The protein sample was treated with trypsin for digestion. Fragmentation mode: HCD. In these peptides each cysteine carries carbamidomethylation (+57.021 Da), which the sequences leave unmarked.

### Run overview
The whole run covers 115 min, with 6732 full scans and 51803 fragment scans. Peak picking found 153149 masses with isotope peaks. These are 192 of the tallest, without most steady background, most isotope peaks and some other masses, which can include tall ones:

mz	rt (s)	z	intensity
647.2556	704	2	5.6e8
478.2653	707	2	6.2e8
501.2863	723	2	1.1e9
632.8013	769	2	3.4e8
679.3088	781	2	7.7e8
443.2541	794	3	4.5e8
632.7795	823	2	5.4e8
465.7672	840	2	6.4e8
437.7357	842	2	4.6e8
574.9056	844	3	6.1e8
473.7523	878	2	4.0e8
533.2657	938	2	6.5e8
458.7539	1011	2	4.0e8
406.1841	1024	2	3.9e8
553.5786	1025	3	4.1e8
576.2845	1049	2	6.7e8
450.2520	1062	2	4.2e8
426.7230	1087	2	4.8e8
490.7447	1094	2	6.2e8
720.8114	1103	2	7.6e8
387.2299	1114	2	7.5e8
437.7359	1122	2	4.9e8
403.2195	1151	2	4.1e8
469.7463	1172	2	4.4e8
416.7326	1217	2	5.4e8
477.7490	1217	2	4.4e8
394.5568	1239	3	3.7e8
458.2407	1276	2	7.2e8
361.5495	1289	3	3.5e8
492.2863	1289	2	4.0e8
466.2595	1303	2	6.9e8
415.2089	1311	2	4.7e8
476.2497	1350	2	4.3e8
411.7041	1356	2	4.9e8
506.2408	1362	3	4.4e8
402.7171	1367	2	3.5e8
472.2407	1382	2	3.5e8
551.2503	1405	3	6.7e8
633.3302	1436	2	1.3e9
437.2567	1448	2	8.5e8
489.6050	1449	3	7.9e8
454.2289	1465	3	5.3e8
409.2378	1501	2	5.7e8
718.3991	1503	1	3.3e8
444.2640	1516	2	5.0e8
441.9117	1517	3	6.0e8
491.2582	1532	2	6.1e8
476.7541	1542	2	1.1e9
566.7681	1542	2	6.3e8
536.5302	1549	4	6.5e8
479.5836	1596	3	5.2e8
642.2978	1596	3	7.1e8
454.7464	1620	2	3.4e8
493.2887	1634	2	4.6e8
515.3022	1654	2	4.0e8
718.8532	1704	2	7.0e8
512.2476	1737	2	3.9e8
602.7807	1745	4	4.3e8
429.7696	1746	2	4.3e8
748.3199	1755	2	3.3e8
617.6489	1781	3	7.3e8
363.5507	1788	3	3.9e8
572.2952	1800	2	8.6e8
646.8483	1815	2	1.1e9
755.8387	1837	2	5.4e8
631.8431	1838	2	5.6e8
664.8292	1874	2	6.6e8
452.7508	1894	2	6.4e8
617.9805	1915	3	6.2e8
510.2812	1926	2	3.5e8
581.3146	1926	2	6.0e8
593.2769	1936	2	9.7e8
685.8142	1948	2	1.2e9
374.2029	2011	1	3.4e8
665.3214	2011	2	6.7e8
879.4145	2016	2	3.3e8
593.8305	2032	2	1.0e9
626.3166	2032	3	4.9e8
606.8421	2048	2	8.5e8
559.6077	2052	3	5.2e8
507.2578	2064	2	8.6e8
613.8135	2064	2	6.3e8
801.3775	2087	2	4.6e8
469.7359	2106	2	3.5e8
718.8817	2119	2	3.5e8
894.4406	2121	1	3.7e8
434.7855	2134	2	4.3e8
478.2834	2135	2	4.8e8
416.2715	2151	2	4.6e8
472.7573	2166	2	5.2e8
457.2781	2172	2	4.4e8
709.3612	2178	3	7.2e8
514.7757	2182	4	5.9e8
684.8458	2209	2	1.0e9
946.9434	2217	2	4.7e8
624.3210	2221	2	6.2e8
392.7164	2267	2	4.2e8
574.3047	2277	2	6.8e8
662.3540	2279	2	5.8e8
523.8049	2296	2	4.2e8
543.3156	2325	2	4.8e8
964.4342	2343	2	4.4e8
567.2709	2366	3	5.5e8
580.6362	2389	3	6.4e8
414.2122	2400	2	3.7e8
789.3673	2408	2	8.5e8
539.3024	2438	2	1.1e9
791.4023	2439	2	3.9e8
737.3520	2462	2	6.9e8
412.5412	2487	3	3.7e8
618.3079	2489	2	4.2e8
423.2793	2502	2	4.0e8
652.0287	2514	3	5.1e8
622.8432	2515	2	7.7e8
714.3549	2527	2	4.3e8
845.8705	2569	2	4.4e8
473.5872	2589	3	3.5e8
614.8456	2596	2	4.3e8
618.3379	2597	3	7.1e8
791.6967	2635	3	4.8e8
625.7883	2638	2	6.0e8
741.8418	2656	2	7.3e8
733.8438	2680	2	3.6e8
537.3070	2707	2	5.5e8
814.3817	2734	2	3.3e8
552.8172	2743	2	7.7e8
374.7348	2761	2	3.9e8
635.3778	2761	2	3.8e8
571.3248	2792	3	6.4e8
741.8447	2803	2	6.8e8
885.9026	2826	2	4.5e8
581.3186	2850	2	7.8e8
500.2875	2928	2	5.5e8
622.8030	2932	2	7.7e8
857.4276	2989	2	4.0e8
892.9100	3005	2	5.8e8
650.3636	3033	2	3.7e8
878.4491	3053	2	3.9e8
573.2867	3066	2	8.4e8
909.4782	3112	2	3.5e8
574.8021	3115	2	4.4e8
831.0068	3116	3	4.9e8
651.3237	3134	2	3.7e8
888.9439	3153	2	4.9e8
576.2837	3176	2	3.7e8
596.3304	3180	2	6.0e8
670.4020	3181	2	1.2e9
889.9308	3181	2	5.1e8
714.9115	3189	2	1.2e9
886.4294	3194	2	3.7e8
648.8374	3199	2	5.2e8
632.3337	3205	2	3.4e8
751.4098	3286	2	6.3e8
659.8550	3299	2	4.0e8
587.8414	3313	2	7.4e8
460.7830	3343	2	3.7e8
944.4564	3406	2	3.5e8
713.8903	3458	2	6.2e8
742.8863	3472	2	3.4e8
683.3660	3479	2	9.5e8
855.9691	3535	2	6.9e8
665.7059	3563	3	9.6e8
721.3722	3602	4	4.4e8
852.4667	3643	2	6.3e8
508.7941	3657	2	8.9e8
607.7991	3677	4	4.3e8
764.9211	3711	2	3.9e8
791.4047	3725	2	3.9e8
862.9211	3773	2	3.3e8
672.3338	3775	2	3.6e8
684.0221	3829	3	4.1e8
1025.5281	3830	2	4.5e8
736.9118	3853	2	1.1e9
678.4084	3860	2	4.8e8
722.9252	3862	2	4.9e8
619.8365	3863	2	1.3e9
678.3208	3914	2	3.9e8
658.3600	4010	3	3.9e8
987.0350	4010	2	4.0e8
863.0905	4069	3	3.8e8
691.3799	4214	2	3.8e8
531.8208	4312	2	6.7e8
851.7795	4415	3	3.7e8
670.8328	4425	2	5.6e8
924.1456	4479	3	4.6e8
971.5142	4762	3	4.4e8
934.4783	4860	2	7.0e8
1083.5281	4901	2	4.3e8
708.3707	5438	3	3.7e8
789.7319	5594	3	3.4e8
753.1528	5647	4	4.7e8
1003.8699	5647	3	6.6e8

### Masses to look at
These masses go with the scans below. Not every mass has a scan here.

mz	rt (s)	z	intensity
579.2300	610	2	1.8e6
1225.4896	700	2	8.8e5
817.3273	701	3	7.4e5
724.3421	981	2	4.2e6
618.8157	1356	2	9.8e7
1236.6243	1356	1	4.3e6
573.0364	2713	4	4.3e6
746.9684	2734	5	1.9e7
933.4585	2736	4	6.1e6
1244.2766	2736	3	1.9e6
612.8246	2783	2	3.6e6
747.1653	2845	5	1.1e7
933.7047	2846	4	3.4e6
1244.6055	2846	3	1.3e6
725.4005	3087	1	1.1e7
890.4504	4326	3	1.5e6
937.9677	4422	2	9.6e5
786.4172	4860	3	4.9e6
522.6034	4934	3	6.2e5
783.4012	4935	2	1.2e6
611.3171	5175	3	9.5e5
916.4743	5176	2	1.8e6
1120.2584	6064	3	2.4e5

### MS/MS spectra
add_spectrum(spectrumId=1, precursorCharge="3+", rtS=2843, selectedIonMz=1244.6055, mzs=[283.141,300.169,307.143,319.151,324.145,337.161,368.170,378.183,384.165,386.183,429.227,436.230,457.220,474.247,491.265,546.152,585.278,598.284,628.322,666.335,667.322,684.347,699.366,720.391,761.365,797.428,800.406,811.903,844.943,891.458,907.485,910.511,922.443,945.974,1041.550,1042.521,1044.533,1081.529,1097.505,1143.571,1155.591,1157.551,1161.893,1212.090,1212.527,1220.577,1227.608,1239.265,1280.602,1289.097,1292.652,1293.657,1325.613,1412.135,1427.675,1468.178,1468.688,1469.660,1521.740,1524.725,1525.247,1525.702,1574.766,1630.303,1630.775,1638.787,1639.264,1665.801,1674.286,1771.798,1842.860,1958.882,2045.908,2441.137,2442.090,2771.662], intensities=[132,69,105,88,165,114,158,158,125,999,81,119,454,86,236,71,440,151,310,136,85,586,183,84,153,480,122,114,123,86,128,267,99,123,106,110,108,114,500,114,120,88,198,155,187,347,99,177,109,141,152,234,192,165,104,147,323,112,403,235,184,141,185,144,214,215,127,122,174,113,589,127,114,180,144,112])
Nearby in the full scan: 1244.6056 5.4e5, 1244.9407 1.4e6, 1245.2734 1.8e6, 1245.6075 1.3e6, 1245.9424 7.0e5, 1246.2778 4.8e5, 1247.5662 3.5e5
ID: TFHAQVIIMNHPGQISN(+0.98)GYTPVLDCHTAHIACK
Probability correct: 90%
Fragment assignments: int PGQ 283.141 | y2 307.143 | int HAQ 337.161 | b3-H2O 368.170 | y3 378.183 | b3 386.183 | a4 429.227 | int HAQV 436.230 | b4 457.220 | y4-NH3 474.247 | y4 491.265 | b5 585.278 | int PGQISN(+0.98) 598.284 | y5 628.322 | b6-H2O 666.335 | b6-NH3 667.322 | b6 684.347 | y6 699.366 | y13^2 761.365 | b7 797.428 | y7 800.406 | y14^2 811.903 | b8 910.511 | b9 1041.550 | y9 1097.505 | b10 1155.591 | y31^3 1161.893 | y10 1212.527 | y22^2 1220.577 | y23-NH3^2 1280.602 | y23^2 1289.097 | b11 1292.652 | b11 13C 1293.657 | y11 1325.613 | y26^2 1468.178 | y26^2 13C 1468.688 | y13 1521.740 | y27^2 1524.725 | b14 1574.766 | y16 1842.860

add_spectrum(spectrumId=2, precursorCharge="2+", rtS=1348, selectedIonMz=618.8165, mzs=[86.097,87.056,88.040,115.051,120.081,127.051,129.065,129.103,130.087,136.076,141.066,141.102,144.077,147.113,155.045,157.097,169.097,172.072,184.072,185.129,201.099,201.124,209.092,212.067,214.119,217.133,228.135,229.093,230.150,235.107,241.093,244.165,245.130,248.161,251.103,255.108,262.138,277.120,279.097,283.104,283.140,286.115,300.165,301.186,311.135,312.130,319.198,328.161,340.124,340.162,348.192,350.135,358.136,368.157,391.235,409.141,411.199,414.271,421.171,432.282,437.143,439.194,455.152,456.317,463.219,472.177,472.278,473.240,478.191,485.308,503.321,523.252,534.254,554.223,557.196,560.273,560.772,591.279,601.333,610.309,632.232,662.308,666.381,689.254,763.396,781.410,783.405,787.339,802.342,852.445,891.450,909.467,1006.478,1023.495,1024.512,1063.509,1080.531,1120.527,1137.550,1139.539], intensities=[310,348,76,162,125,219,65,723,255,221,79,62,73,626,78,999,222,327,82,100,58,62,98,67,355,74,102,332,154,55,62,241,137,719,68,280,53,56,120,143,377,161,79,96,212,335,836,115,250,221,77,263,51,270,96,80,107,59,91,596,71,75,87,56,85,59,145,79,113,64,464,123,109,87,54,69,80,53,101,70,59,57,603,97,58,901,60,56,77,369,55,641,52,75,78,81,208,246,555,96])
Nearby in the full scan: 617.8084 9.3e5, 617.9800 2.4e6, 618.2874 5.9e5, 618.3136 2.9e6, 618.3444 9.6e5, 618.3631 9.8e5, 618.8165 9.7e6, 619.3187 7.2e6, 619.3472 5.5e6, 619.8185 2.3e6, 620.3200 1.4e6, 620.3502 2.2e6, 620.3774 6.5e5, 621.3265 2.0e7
ID: VGGNGADYALATK
Probability correct: 99%
Fragment assignments: imm. L/I 86.097 | imm. N 87.056 | imm. D 88.040 | int GG 115.051 | int GA 129.065 | a2 129.103 | y1-NH3 130.087 | imm. Y 136.076 | int GN-CO 144.077 | y1 147.113 | b2 157.097 | int GN 172.072 | int AL 185.129 | b3 214.119 | int GGN 229.093 | y2-H2O 230.150 | int YA 235.107 | y2 248.161 | int DY-CO 251.103 | int DY 279.097 | int GGNG 286.115 | a4 300.165 | y3-H2O 301.186 | b4-NH3 311.135 | y3 319.198 | b4 328.161 | int YAL 348.192 | int ADY 350.135 | int NGAD 358.136 | b5-NH3 368.157 | y4-H2O 414.271 | int ADYA 421.171 | y4 432.282 | b6-NH3 439.194 | int DYAL 463.219 | y5-H2O 485.308 | y5 503.321 | b7-NH3 554.223 | y12-H2O^2 560.273 | y12-NH3^2 560.772 | y6 666.381 | y7-H2O 763.396 | y7 781.410 | b9-H2O 787.339 | y8 852.445 | y9-H2O 891.450 | y9 909.467 | y10-NH3 1006.478 | y11-NH3 1063.509 | y11 1080.531 | y12-NH3 1120.527 | y12 1137.550

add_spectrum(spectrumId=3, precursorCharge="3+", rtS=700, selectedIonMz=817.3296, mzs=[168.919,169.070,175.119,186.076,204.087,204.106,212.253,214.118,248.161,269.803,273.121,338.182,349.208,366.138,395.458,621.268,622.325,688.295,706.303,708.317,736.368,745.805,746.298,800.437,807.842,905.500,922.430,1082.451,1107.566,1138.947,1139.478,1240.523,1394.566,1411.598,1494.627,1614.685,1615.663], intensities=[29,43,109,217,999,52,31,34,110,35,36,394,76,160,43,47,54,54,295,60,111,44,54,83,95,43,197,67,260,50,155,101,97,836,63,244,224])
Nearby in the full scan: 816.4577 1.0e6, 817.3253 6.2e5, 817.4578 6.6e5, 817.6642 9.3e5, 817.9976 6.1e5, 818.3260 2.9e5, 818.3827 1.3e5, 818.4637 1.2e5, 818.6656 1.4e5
ID: NGTGCGENCLTTK plus an N-glycan near 1038 Da; its composition is open
Probability correct: 90%
Fragment assignments: HexNAc-H2O oxonium 186.076 | HexNAc oxonium 204.087 | y2 248.161 | b3 273.121 | y3 349.208 | HexHexNAc oxonium 366.138 | y5 622.325 | Y0^2 706.303 | y6 736.368 | Y1^2 807.842 | y8 922.430 | y9 1082.451 | y10 1139.478 | y11 1240.523 | Y0 1411.598 | Y1 1614.685

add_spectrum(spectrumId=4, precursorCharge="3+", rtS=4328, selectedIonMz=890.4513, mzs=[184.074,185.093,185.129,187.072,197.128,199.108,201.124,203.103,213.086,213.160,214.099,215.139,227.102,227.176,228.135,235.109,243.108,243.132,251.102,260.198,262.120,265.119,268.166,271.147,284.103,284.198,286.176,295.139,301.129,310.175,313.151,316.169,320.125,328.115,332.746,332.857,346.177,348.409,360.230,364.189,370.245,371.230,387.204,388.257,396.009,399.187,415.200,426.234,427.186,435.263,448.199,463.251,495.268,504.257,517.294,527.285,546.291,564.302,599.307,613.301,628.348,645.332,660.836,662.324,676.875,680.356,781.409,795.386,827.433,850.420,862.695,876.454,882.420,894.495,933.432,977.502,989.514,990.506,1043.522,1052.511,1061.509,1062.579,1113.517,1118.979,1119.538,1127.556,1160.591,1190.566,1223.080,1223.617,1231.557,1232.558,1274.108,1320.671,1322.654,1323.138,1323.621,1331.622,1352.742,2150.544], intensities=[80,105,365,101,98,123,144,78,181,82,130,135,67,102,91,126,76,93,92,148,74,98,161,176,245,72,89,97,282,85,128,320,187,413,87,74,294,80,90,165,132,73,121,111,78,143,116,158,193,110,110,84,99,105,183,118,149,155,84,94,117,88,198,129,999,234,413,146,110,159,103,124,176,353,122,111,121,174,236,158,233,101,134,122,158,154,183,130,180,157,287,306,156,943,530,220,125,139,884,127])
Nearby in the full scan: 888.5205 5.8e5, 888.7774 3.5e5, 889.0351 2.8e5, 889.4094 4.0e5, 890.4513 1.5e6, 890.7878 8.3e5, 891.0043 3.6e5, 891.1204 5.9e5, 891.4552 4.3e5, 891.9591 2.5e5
ID: LSYVTPTNLTCVPDDVLTYEQIK
Probability correct: 99%
Fragment assignments: b2 201.124 | y2 260.198 | int PTN-H2O 295.139 | int PTN 313.151 | int PDD 328.115 | b3-H2O 346.177 | b3 364.189 | y3-H2O 370.245 | y3-NH3 371.230 | y3 388.257 | int PTNL 426.234 | int VPDD 427.186 | a4 435.263 | b4 463.251 | y4 517.294 | int PTNLT 527.285 | b5-H2O 546.291 | b5 564.302 | y11^2 660.836 | y5 680.356 | y6 781.409 | b8 876.454 | y7 894.495 | b9 989.514 | y10 1223.617 | y11 1320.671

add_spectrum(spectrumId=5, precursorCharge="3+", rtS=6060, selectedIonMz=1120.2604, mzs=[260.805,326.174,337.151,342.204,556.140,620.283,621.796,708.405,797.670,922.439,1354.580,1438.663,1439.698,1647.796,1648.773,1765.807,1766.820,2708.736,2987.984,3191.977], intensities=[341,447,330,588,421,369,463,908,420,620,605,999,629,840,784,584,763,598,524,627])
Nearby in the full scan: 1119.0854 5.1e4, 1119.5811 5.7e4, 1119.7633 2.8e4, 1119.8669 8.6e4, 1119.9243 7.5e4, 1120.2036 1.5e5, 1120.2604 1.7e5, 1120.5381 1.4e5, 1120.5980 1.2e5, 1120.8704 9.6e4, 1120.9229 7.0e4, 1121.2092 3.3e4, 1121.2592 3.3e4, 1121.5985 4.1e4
ID: DLLATLNQVEIGVLINNVGMSYEYPDVLHK at M+1
Probability correct: 55%
Not ruled out: another sequence or form (confidence 45%)
Fragment assignments: b3 342.204 | y6 708.405 | y12 1438.663 | y15 1765.807 | y15 13C 1766.820

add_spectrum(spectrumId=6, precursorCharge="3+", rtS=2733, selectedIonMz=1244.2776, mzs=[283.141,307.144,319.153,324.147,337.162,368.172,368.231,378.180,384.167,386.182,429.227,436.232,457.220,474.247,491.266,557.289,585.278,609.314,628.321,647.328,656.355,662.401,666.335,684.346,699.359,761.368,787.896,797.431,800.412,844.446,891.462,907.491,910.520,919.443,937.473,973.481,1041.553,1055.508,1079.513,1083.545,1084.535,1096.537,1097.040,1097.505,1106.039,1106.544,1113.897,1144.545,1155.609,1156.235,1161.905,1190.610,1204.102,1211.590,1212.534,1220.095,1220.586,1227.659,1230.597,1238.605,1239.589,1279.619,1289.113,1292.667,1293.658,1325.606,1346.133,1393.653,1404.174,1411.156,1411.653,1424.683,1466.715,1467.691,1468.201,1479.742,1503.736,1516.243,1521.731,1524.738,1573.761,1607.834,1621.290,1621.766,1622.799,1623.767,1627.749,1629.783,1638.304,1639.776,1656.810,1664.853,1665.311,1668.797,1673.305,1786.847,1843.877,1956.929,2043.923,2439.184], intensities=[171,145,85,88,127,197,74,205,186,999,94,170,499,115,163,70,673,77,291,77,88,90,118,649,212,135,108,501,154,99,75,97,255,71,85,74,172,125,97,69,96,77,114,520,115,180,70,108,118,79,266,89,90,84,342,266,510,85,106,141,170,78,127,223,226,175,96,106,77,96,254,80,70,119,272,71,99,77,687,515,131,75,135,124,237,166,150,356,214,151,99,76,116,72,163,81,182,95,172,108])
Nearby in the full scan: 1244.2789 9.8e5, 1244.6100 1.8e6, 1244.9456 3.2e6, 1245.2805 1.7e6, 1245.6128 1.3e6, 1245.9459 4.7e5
Relative to scan 1, the neutral mass is about 0.98 Da lighter. Recurring here: that scan's y5, y6, y7, y9, y10, y11, y13 and y13^2. Moved by the same mass, divided by the ion's charge: that scan's y22^2 to 1220.095, y26^2 to 1467.691.
ID: TFHAQVIIMNHPGQISNGYTPVLDCHTAHIACK
Probability correct: 99%
Fragment assignments: int PGQ 283.141 | y2 307.144 | int HAQ 337.162 | b3-H2O 368.172 | y3 378.180 | b3 386.182 | a4 429.227 | int HAQV 436.232 | b4 457.220 | y4-NH3 474.247 | y4 491.266 | b5 585.278 | y5 628.321 | a6 656.355 | b6-H2O 666.335 | b6 684.346 | y6 699.359 | y13^2 761.368 | b14^2 787.896 | b7 797.431 | y7 800.412 | b15^2 844.446 | b8 910.520 | y8-H2O 919.443 | y8 937.473 | b18^2 973.481 | b9 1041.553 | b20-H2O^2 1096.537 | b20-NH3^2 1097.040 | y9 1097.505 | b10 1155.609 | y22-NH3^2 1211.590 | y10 1212.534 | y22^2 1220.095 | y22^2 13C 1220.586 | parent-NH3^3 1238.605 | y23-H2O^2 1279.619 | b11 1292.667 | y11 1325.606 | y25^2 1411.156 | y25^2 13C 1411.653 | y12 1424.683 | y26^2 1467.691 | y26^2 13C 1468.201 | y13-H2O 1503.736 | y13 1521.731 | y28^2 1573.761 | y14 1622.799 | b30-NH3^2 1668.797 | y30^2 1673.305 | y17 1956.929 | y18 2043.923 | y22 2439.184

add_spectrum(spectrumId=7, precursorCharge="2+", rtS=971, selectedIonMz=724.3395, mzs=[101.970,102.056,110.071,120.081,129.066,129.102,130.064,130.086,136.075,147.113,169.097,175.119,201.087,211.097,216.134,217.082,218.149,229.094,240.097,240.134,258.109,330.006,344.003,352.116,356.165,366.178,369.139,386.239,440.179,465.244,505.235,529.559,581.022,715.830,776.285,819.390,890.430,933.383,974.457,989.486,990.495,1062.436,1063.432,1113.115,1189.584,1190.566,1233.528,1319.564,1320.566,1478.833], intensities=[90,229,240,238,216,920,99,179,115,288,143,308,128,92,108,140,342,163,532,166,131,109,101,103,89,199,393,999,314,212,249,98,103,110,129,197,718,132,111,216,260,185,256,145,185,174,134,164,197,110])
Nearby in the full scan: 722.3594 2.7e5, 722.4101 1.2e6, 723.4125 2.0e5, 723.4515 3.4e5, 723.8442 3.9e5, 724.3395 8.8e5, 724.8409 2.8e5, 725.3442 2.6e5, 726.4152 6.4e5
ID: KSEEGESWEPAAK
Probability correct: 99%
Fragment assignments: imm. E 102.056 | y1-H2O 129.102 | y1-NH3 130.086 | y1 147.113 | b2 216.134 | y2 218.149 | int PAA 240.134 | y4 386.239 | parent-NH3^2 715.830 | y9 974.457 | b9 1062.436 | y12 1319.564 | y12 13C 1320.566

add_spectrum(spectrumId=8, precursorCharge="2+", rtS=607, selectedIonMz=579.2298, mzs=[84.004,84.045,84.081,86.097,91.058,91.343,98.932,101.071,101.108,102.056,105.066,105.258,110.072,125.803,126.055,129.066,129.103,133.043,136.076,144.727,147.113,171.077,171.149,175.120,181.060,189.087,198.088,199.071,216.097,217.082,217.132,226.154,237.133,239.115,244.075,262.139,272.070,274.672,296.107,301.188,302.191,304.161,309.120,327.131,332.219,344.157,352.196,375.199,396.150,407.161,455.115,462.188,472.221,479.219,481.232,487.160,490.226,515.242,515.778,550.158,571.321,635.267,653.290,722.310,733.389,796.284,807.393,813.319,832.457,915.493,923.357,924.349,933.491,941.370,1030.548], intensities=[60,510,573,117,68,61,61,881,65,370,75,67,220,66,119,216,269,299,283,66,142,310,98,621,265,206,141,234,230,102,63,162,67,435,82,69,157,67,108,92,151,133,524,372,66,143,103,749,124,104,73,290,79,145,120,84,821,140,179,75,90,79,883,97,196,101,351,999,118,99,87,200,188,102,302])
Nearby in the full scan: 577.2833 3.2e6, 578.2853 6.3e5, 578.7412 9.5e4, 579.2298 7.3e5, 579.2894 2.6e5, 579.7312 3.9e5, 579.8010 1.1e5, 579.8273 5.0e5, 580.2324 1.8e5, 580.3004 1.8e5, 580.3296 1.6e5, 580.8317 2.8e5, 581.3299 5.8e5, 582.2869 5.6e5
ID: ESQCYDAER
Probability correct: 99%
Fragment assignments: imm. E-H2O 84.045 | imm. Q 101.071 | a1 102.056 | imm. C(cam) 133.043 | imm. Y 136.076 | y1 175.120 | a2 189.087 | int SQ-H2O 198.088 | b2-H2O 199.071 | int SQ 216.097 | b2 217.082 | y2 304.161 | b3-H2O 327.131 | y3 375.199 | y6^2 407.161 | y7-H2O^2 462.188 | y4-H2O 472.221 | b4-H2O 487.160 | y4 490.226 | y5 653.290 | y6-NH3 796.284 | y6 813.319 | y7-H2O 923.357 | y7-NH3 924.349 | y7 941.370

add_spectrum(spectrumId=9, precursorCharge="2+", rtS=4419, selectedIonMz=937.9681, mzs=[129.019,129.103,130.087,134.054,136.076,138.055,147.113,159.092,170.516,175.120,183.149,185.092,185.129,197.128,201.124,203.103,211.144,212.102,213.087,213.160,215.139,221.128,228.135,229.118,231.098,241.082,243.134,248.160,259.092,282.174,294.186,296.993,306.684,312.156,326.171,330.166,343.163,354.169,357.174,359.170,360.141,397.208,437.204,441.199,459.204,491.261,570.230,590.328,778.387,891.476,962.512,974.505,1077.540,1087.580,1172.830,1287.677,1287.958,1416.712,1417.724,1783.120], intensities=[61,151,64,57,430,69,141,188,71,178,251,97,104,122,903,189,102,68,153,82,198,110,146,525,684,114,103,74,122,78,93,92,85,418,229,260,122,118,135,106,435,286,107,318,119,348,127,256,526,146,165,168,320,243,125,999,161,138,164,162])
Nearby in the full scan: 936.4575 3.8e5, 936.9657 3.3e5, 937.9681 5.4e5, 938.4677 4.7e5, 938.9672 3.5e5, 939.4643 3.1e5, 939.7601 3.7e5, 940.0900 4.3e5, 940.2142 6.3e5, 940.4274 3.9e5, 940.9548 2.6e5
ID: DITEEPIDAIGMVGWTK
Probability correct: 99%
Fragment assignments: y1-H2O 129.103 | y1-NH3 130.087 | y1 147.113 | imm. W 159.092 | int PI-CO 183.149 | int AI 185.129 | int IT-H2O 197.128 | a2 201.124 | int TE-CO 203.103 | int PI 211.144 | int TE-H2O 213.087 | int IT 215.139 | b2 229.118 | int TE 231.098 | int EE-H2O 241.082 | y2 248.160 | int EE 259.092 | b3-H2O 312.156 | int PID 326.171 | b3 330.166 | int DAIG 357.174 | int TEE 360.141 | int PIDA 397.208 | b4-H2O 441.199 | b4 459.204 | y4 491.261 | y5 590.328 | y7 778.387 | y8 891.476 | y9 962.512 | y10 1077.540 | y12 1287.677 | y13 1416.712 | y13 13C 1417.724

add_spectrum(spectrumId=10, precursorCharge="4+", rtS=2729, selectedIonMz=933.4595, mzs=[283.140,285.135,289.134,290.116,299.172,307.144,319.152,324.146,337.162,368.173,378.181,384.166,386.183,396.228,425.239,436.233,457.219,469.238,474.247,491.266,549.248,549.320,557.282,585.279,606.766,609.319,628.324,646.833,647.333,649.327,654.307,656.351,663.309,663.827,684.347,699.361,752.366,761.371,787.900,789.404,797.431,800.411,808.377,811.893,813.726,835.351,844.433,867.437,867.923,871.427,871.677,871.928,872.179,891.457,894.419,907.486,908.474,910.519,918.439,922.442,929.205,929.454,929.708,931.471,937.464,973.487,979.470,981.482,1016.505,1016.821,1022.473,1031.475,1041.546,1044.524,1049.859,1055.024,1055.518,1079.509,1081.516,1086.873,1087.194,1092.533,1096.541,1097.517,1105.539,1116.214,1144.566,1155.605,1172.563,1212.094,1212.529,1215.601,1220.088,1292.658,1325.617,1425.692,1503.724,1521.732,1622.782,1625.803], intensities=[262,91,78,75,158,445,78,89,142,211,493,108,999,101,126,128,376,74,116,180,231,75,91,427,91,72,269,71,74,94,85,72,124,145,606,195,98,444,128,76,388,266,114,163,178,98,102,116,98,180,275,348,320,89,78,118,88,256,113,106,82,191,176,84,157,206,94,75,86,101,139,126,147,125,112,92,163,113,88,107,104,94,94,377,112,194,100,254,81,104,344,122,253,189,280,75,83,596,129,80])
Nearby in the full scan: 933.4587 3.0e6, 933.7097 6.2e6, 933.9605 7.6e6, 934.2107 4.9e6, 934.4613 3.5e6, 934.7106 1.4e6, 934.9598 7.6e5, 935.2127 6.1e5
The same neutral mass as scan 6, in a different charge state and at about the same time. Recurring here: scan 6's y7, y8, y10, y11, y13, y13^2, y14 and y22^2.
ID: TFHAQVIIMNHPGQISNGYTPVLDCHTAHIACK
Probability correct: 99%
Fragment assignments: int PGQ 283.140 | int FH 285.135 | y2-H2O 289.134 | y2-NH3 290.116 | int AQV 299.172 | y2 307.144 | int HAQ 337.162 | b3-H2O 368.173 | y3 378.181 | b3 386.183 | int PGQI 396.228 | int PVLD 425.239 | int HAQV 436.233 | b4 457.219 | y8^2 469.238 | y4 491.266 | y9^2 549.248 | a5 557.282 | b5 585.279 | y10^2 606.766 | y5 628.324 | b11^2 646.833 | b11^2 13C 647.333 | b18^3 649.327 | y11-H2O^2 654.307 | a6 656.351 | y11^2 663.309 | b6 684.347 | y6 699.361 | y13-H2O^2 752.366 | y13^2 761.371 | b14^2 787.900 | b7 797.431 | y7 800.411 | y14^2 811.893 | y22^3 813.726 | b15^2 844.433 | y31^4 871.427 | y31^4 13C 871.677 | y31^4 13C2 871.928 | y31^4 13C3 872.179 | b8 910.519 | parent-NH3^4 929.205 | parent-NH3^4 13C 929.454 | parent-NH3^4 13C2 929.708 | y8 937.464 | b18^2 973.487 | y27^3 1016.505 | y18^2 1022.473 | b9 1041.546 | b19^2 1055.024 | b19^2 13C 1055.518 | b20-H2O^2 1096.541 | b20^2 1105.539 | b10 1155.605 | y10 1212.529 | y22^2 1220.088 | b11 1292.658 | y11 1325.617 | y13-H2O 1503.724 | y13 1521.732 | y14 1622.782

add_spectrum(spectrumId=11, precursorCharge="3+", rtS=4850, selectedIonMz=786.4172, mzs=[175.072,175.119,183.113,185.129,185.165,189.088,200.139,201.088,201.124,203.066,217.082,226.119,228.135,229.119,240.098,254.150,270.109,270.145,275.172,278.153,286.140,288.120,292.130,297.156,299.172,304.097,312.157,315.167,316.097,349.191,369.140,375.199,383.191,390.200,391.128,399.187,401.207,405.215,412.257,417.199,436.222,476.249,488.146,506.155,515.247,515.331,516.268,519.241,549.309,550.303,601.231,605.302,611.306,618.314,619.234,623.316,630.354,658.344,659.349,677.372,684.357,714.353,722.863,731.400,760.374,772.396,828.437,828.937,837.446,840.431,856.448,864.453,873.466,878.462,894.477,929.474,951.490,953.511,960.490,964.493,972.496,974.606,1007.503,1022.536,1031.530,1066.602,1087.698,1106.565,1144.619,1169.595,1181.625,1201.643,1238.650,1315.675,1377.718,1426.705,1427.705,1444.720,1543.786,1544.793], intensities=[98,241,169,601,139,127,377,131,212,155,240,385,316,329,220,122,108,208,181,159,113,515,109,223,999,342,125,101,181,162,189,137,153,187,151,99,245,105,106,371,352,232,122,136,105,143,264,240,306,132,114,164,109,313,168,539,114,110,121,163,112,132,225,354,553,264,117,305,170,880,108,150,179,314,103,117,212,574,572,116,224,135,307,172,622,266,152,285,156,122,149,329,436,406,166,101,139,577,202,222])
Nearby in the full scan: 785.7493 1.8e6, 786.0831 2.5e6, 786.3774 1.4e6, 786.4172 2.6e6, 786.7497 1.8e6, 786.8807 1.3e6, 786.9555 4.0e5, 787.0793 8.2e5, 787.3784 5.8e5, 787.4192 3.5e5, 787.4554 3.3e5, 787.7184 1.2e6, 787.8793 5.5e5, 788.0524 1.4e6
ID: TSVEVPAPQAGTIVEFLVEDGAK
Probability correct: 99%
Fragment assignments: b2 189.088 | y2-H2O 200.139 | y2-NH3 201.124 | b3-H2O 270.145 | y3 275.172 | int APQ 297.156 | y4 390.200 | b4-H2O 399.187 | b4 417.199 | b5 516.268 | y5 519.241 | y6 618.314 | b7 684.357 | y7 731.400 | y16-H2O^2 828.437 | y16-NH3^2 828.937 | y16^2 837.446 | y17-NH3^2 864.453 | y8 878.462 | y9 1007.503 | y10 1106.565 | y11-H2O 1201.643 | y13 1377.718
Probable co-eluting peptide: AINLSEALVENGLASLHFTAER [z=3] - y1 175.119 | b2 185.129 | b3 299.172 | y3 375.199 | b4 412.257 | y4 476.249 | y5 623.316 | y6 760.374 | y7 873.466 | y8 960.490 | y9 1031.530 | y10 1144.619 | y12 1315.675 | y13 1444.720 | y14 1543.786

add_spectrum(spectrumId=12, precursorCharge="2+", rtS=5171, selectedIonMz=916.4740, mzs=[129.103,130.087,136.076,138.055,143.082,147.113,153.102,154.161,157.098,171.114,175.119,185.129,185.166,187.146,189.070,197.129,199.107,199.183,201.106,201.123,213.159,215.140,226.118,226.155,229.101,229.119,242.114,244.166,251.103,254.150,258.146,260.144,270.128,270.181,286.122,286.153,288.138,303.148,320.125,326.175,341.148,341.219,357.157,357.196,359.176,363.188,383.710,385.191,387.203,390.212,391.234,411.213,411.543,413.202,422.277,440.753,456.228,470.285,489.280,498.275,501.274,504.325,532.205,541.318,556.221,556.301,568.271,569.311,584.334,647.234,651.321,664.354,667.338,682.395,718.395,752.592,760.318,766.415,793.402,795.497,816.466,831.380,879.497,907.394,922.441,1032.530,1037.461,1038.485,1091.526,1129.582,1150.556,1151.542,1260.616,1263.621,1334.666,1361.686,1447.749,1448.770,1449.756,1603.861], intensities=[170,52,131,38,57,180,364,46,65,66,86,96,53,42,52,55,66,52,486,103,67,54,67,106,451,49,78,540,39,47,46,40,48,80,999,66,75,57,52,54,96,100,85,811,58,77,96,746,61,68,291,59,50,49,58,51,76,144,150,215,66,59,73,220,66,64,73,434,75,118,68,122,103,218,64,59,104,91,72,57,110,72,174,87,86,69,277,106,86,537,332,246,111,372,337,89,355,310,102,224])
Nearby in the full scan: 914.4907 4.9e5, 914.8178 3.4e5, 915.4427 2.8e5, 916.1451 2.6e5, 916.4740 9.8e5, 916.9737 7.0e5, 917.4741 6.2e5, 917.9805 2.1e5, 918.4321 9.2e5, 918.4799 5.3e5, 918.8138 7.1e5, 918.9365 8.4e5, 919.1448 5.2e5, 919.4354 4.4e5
ID: PMGVLALLDEECLFPK
Probability correct: 99%
Fragment assignments: y1-H2O 129.103 | y1-NH3 130.087 | y1 147.113 | int GV 157.098 | int LA 185.129 | int VL-CO 185.166 | int MG 189.070 | a2 201.106 | int LD-CO 201.123 | int VL 213.159 | y2-H2O 226.155 | b2 229.101 | int LD 229.119 | y2 244.166 | int GVL 270.181 | b3 286.122 | int MGV 288.138 | int GVLA 341.219 | a4 357.196 | b4 385.191 | y3 391.234 | b5 498.275 | int EECL 532.205 | a6 541.318 | b6 569.311 | y5 664.354 | b7 682.395 | y7 922.441 | y8 1037.461 | y9 1150.556 | y10 1263.621 | y11 1334.666 | y12 1447.749

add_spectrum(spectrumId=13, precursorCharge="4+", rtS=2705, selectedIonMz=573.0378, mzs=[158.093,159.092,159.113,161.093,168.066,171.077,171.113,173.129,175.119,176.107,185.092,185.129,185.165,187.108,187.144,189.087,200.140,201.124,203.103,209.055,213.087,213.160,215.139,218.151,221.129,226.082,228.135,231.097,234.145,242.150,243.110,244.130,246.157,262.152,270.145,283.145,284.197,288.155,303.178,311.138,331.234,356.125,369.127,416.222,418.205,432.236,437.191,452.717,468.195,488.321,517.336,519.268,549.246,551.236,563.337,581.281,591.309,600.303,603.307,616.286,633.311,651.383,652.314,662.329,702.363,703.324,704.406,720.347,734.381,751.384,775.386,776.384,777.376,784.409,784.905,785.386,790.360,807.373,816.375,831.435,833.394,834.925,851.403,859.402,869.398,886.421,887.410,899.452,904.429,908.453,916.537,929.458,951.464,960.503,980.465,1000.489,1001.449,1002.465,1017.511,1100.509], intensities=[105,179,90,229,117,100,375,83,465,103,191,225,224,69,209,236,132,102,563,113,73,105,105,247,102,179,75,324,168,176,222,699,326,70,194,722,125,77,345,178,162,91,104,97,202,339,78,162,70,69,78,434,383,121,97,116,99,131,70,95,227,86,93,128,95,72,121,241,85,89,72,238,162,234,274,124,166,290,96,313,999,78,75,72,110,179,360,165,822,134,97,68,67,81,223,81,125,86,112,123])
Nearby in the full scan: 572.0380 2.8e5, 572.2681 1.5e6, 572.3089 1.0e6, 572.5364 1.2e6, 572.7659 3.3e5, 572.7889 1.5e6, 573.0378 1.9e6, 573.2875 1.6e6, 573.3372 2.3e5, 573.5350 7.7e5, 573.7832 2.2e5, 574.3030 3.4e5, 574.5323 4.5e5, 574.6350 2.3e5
ID: none found

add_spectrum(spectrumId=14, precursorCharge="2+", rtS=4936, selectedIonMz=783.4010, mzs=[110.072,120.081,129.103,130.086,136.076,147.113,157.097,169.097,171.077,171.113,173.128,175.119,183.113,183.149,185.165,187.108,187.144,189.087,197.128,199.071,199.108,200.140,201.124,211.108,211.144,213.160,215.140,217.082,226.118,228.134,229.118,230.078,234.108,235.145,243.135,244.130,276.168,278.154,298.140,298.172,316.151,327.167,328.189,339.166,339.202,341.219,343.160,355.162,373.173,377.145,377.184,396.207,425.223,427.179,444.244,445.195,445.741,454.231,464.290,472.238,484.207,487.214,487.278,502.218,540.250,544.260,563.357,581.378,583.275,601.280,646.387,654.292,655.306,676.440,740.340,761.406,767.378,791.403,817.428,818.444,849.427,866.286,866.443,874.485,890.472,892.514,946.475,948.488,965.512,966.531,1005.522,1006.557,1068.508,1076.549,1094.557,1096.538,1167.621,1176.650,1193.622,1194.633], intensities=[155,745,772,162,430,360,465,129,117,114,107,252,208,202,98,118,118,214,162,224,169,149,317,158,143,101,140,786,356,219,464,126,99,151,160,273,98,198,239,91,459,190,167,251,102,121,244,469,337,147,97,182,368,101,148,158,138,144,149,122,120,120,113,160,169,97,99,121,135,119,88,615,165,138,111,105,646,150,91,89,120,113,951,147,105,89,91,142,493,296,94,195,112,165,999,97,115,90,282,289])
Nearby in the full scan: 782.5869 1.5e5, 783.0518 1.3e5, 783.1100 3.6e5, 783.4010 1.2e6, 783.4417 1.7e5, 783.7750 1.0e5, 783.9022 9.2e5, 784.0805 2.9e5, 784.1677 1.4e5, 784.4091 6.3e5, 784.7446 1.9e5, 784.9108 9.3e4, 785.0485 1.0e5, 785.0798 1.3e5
ID: GVSEVEVVINDFMK
Probability correct: 99%
Fragment assignments: imm. F 120.081 | a2 129.103 | y1-NH3 130.086 | y1 147.113 | b2 157.097 | int VS-H2O 169.097 | int VI-CO 185.165 | int VS 187.108 | int SE-CO 189.087 | int SE-H2O 199.071 | int IN-CO 200.140 | int EV-CO 201.124 | int EV-H2O 211.108 | int VI 213.160 | int SE 217.082 | b3-H2O 226.118 | int IN 228.134 | int EV 229.118 | int ND 230.078 | b3 244.130 | y2 278.154 | int VSE-H2O 298.140 | int VSE 316.151 | int VEV 328.189 | int IND 343.160 | b4-H2O 355.162 | b4 373.173 | int NDF 377.145 | y3 425.223 | a5 444.244 | int SEVE 445.195 | b5-H2O 454.231 | b5 472.238 | y4 540.250 | b6-H2O 583.275 | b6 601.280 | y5 654.292 | y6 767.378 | y7-NH3 849.427 | y7 866.443 | y8-NH3 948.488 | y8 965.512 | y9-H2O 1076.549 | y9 1094.557 | y10 1193.622 | y10 13C 1194.633

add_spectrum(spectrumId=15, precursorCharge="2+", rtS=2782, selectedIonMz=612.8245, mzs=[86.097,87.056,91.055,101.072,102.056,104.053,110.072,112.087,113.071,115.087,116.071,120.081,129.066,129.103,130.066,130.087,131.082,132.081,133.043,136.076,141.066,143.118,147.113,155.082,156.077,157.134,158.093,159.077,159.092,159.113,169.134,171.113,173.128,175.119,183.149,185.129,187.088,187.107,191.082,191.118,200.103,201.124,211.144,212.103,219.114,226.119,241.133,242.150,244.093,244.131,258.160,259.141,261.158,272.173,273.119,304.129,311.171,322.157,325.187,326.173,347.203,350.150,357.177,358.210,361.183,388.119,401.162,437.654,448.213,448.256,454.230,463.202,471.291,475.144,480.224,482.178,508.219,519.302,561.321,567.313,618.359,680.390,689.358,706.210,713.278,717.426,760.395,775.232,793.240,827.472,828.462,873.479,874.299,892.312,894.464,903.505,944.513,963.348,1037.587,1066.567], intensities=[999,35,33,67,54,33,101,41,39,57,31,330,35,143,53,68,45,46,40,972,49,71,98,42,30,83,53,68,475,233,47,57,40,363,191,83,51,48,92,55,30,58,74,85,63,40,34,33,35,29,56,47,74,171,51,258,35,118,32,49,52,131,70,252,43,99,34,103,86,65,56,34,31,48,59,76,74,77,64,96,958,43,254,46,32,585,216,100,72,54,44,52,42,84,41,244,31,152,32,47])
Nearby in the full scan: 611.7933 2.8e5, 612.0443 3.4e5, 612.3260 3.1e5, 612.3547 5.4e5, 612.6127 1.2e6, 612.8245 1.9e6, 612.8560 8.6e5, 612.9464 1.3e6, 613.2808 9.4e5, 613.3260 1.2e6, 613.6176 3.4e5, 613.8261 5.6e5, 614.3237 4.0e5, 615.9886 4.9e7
ID: GTYWVGLTATR
Probability correct: 99%
Fragment assignments: imm. L/I 86.097 | imm. R-NH3 112.087 | a2 131.082 | imm. Y 136.076 | b2-H2O 141.066 | int GL-CO 143.118 | y1-NH3 158.093 | b2 159.077 | imm. W 159.092 | int GL 171.113 | y1 175.119 | y2-NH3 259.141 | b3-H2O 304.129 | int YW-CO 322.157 | y3 347.203 | int YW 350.150 | y4 448.256 | a4 480.224 | b4 508.219 | y6 618.359 | y7 717.426 | y8 903.505 | y9 1066.567
Probable co-eluting peptide: CPGCCASVALAAGLSADR [z=3] - y3 361.183 | y4 448.213 | b4 475.144 | y7 689.358 | b6 706.210 | y8 760.395 | b7 793.240 | y9 873.479 | b8 892.312 | y10 944.513 | b9 963.348

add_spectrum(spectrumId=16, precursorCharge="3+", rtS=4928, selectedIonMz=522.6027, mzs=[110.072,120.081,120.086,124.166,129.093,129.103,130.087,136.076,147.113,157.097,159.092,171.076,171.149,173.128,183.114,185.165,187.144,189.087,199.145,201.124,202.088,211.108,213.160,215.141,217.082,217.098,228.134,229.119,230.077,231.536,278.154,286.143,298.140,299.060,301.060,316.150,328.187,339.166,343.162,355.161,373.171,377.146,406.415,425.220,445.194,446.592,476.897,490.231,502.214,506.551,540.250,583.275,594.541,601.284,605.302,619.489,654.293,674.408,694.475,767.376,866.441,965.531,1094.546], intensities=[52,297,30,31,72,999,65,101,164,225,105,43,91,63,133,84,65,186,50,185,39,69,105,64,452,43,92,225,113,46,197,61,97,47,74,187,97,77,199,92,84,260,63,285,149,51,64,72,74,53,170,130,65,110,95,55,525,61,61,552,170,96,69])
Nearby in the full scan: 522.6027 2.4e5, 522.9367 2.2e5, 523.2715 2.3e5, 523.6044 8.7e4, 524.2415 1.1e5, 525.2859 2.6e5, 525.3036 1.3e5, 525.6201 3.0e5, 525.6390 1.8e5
The same neutral mass as scan 14, in a different charge state and at about the same time. The peaks in common include that scan's y1, y2, y3, y4, y5, y6, y7 and y9.
ID: GVSEVEVVINDFMK
Probability correct: 99%
Fragment assignments: imm. F 120.081 | a2 129.103 | y1-NH3 130.087 | y1 147.113 | b2 157.097 | int VV-CO 171.149 | int VI-CO 185.165 | int SE-CO 189.087 | int VV 199.145 | int EV-CO 201.124 | int EV-H2O 211.108 | int VI 213.160 | int SE 217.082 | int IN 228.134 | int EV 229.119 | int ND 230.077 | y2 278.154 | int VSE-H2O 298.140 | int VSE 316.150 | int VEV 328.187 | int IND 343.162 | b4-H2O 355.161 | b4 373.171 | int NDF 377.146 | y3 425.220 | int SEVE 445.194 | int INDF 490.231 | y4 540.250 | b6-H2O 583.275 | b6 601.284 | y5 654.293 | y6 767.376 | y7 866.441 | y9 1094.546

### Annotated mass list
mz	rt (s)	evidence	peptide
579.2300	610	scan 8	ESQCYDAER
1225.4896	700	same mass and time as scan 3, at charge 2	NGTGCGENCLTTK plus an N-glycan near 1038 Da; its composition is open
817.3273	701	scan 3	NGTGCGENCLTTK carrying about 1038 Da of N-glycan of unsettled composition
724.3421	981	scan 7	KSEEGESWEPAAK
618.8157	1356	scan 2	VGGNGADYALATK
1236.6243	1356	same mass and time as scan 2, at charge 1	VGGNGADYALATK
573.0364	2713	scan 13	unassigned
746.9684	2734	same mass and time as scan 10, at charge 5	TFHAQVIIMNHPGQISNGYTPVLDCHTAHIACK
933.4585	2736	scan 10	TFHAQVIIMNHPGQISNGYTPVLDCHTAHIACK
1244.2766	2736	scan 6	TFHAQVIIMNHPGQISNGYTPVLDCHTAHIACK
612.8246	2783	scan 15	GTYWVGLTATR
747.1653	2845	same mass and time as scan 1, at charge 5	TFHAQVIIMNHPGQISN(+0.98)GYTPVLDCHTAHIACK
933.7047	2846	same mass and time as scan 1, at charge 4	TFHAQVIIMNHPGQISN(+0.98)GYTPVLDCHTAHIACK
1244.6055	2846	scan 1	TFHAQVIIMNHPGQISN(+0.98)GYTPVLDCHTAHIACK
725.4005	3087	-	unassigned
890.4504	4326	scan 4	LSYVTPTNLTCVPDDVLTYEQIK
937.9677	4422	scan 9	DITEEPIDAIGMVGWTK
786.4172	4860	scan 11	TSVEVPAPQAGTIVEFLVEDGAK
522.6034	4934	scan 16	GVSEVEVVINDFMK
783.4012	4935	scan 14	GVSEVEVVINDFMK
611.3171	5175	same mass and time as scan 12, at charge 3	PMGVLALLDEECLFPK
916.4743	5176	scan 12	PMGVLALLDEECLFPK
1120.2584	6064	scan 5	DLLATLNQVEIGVLINNVGMSYEYPDVLHK at M+1 (uncertain)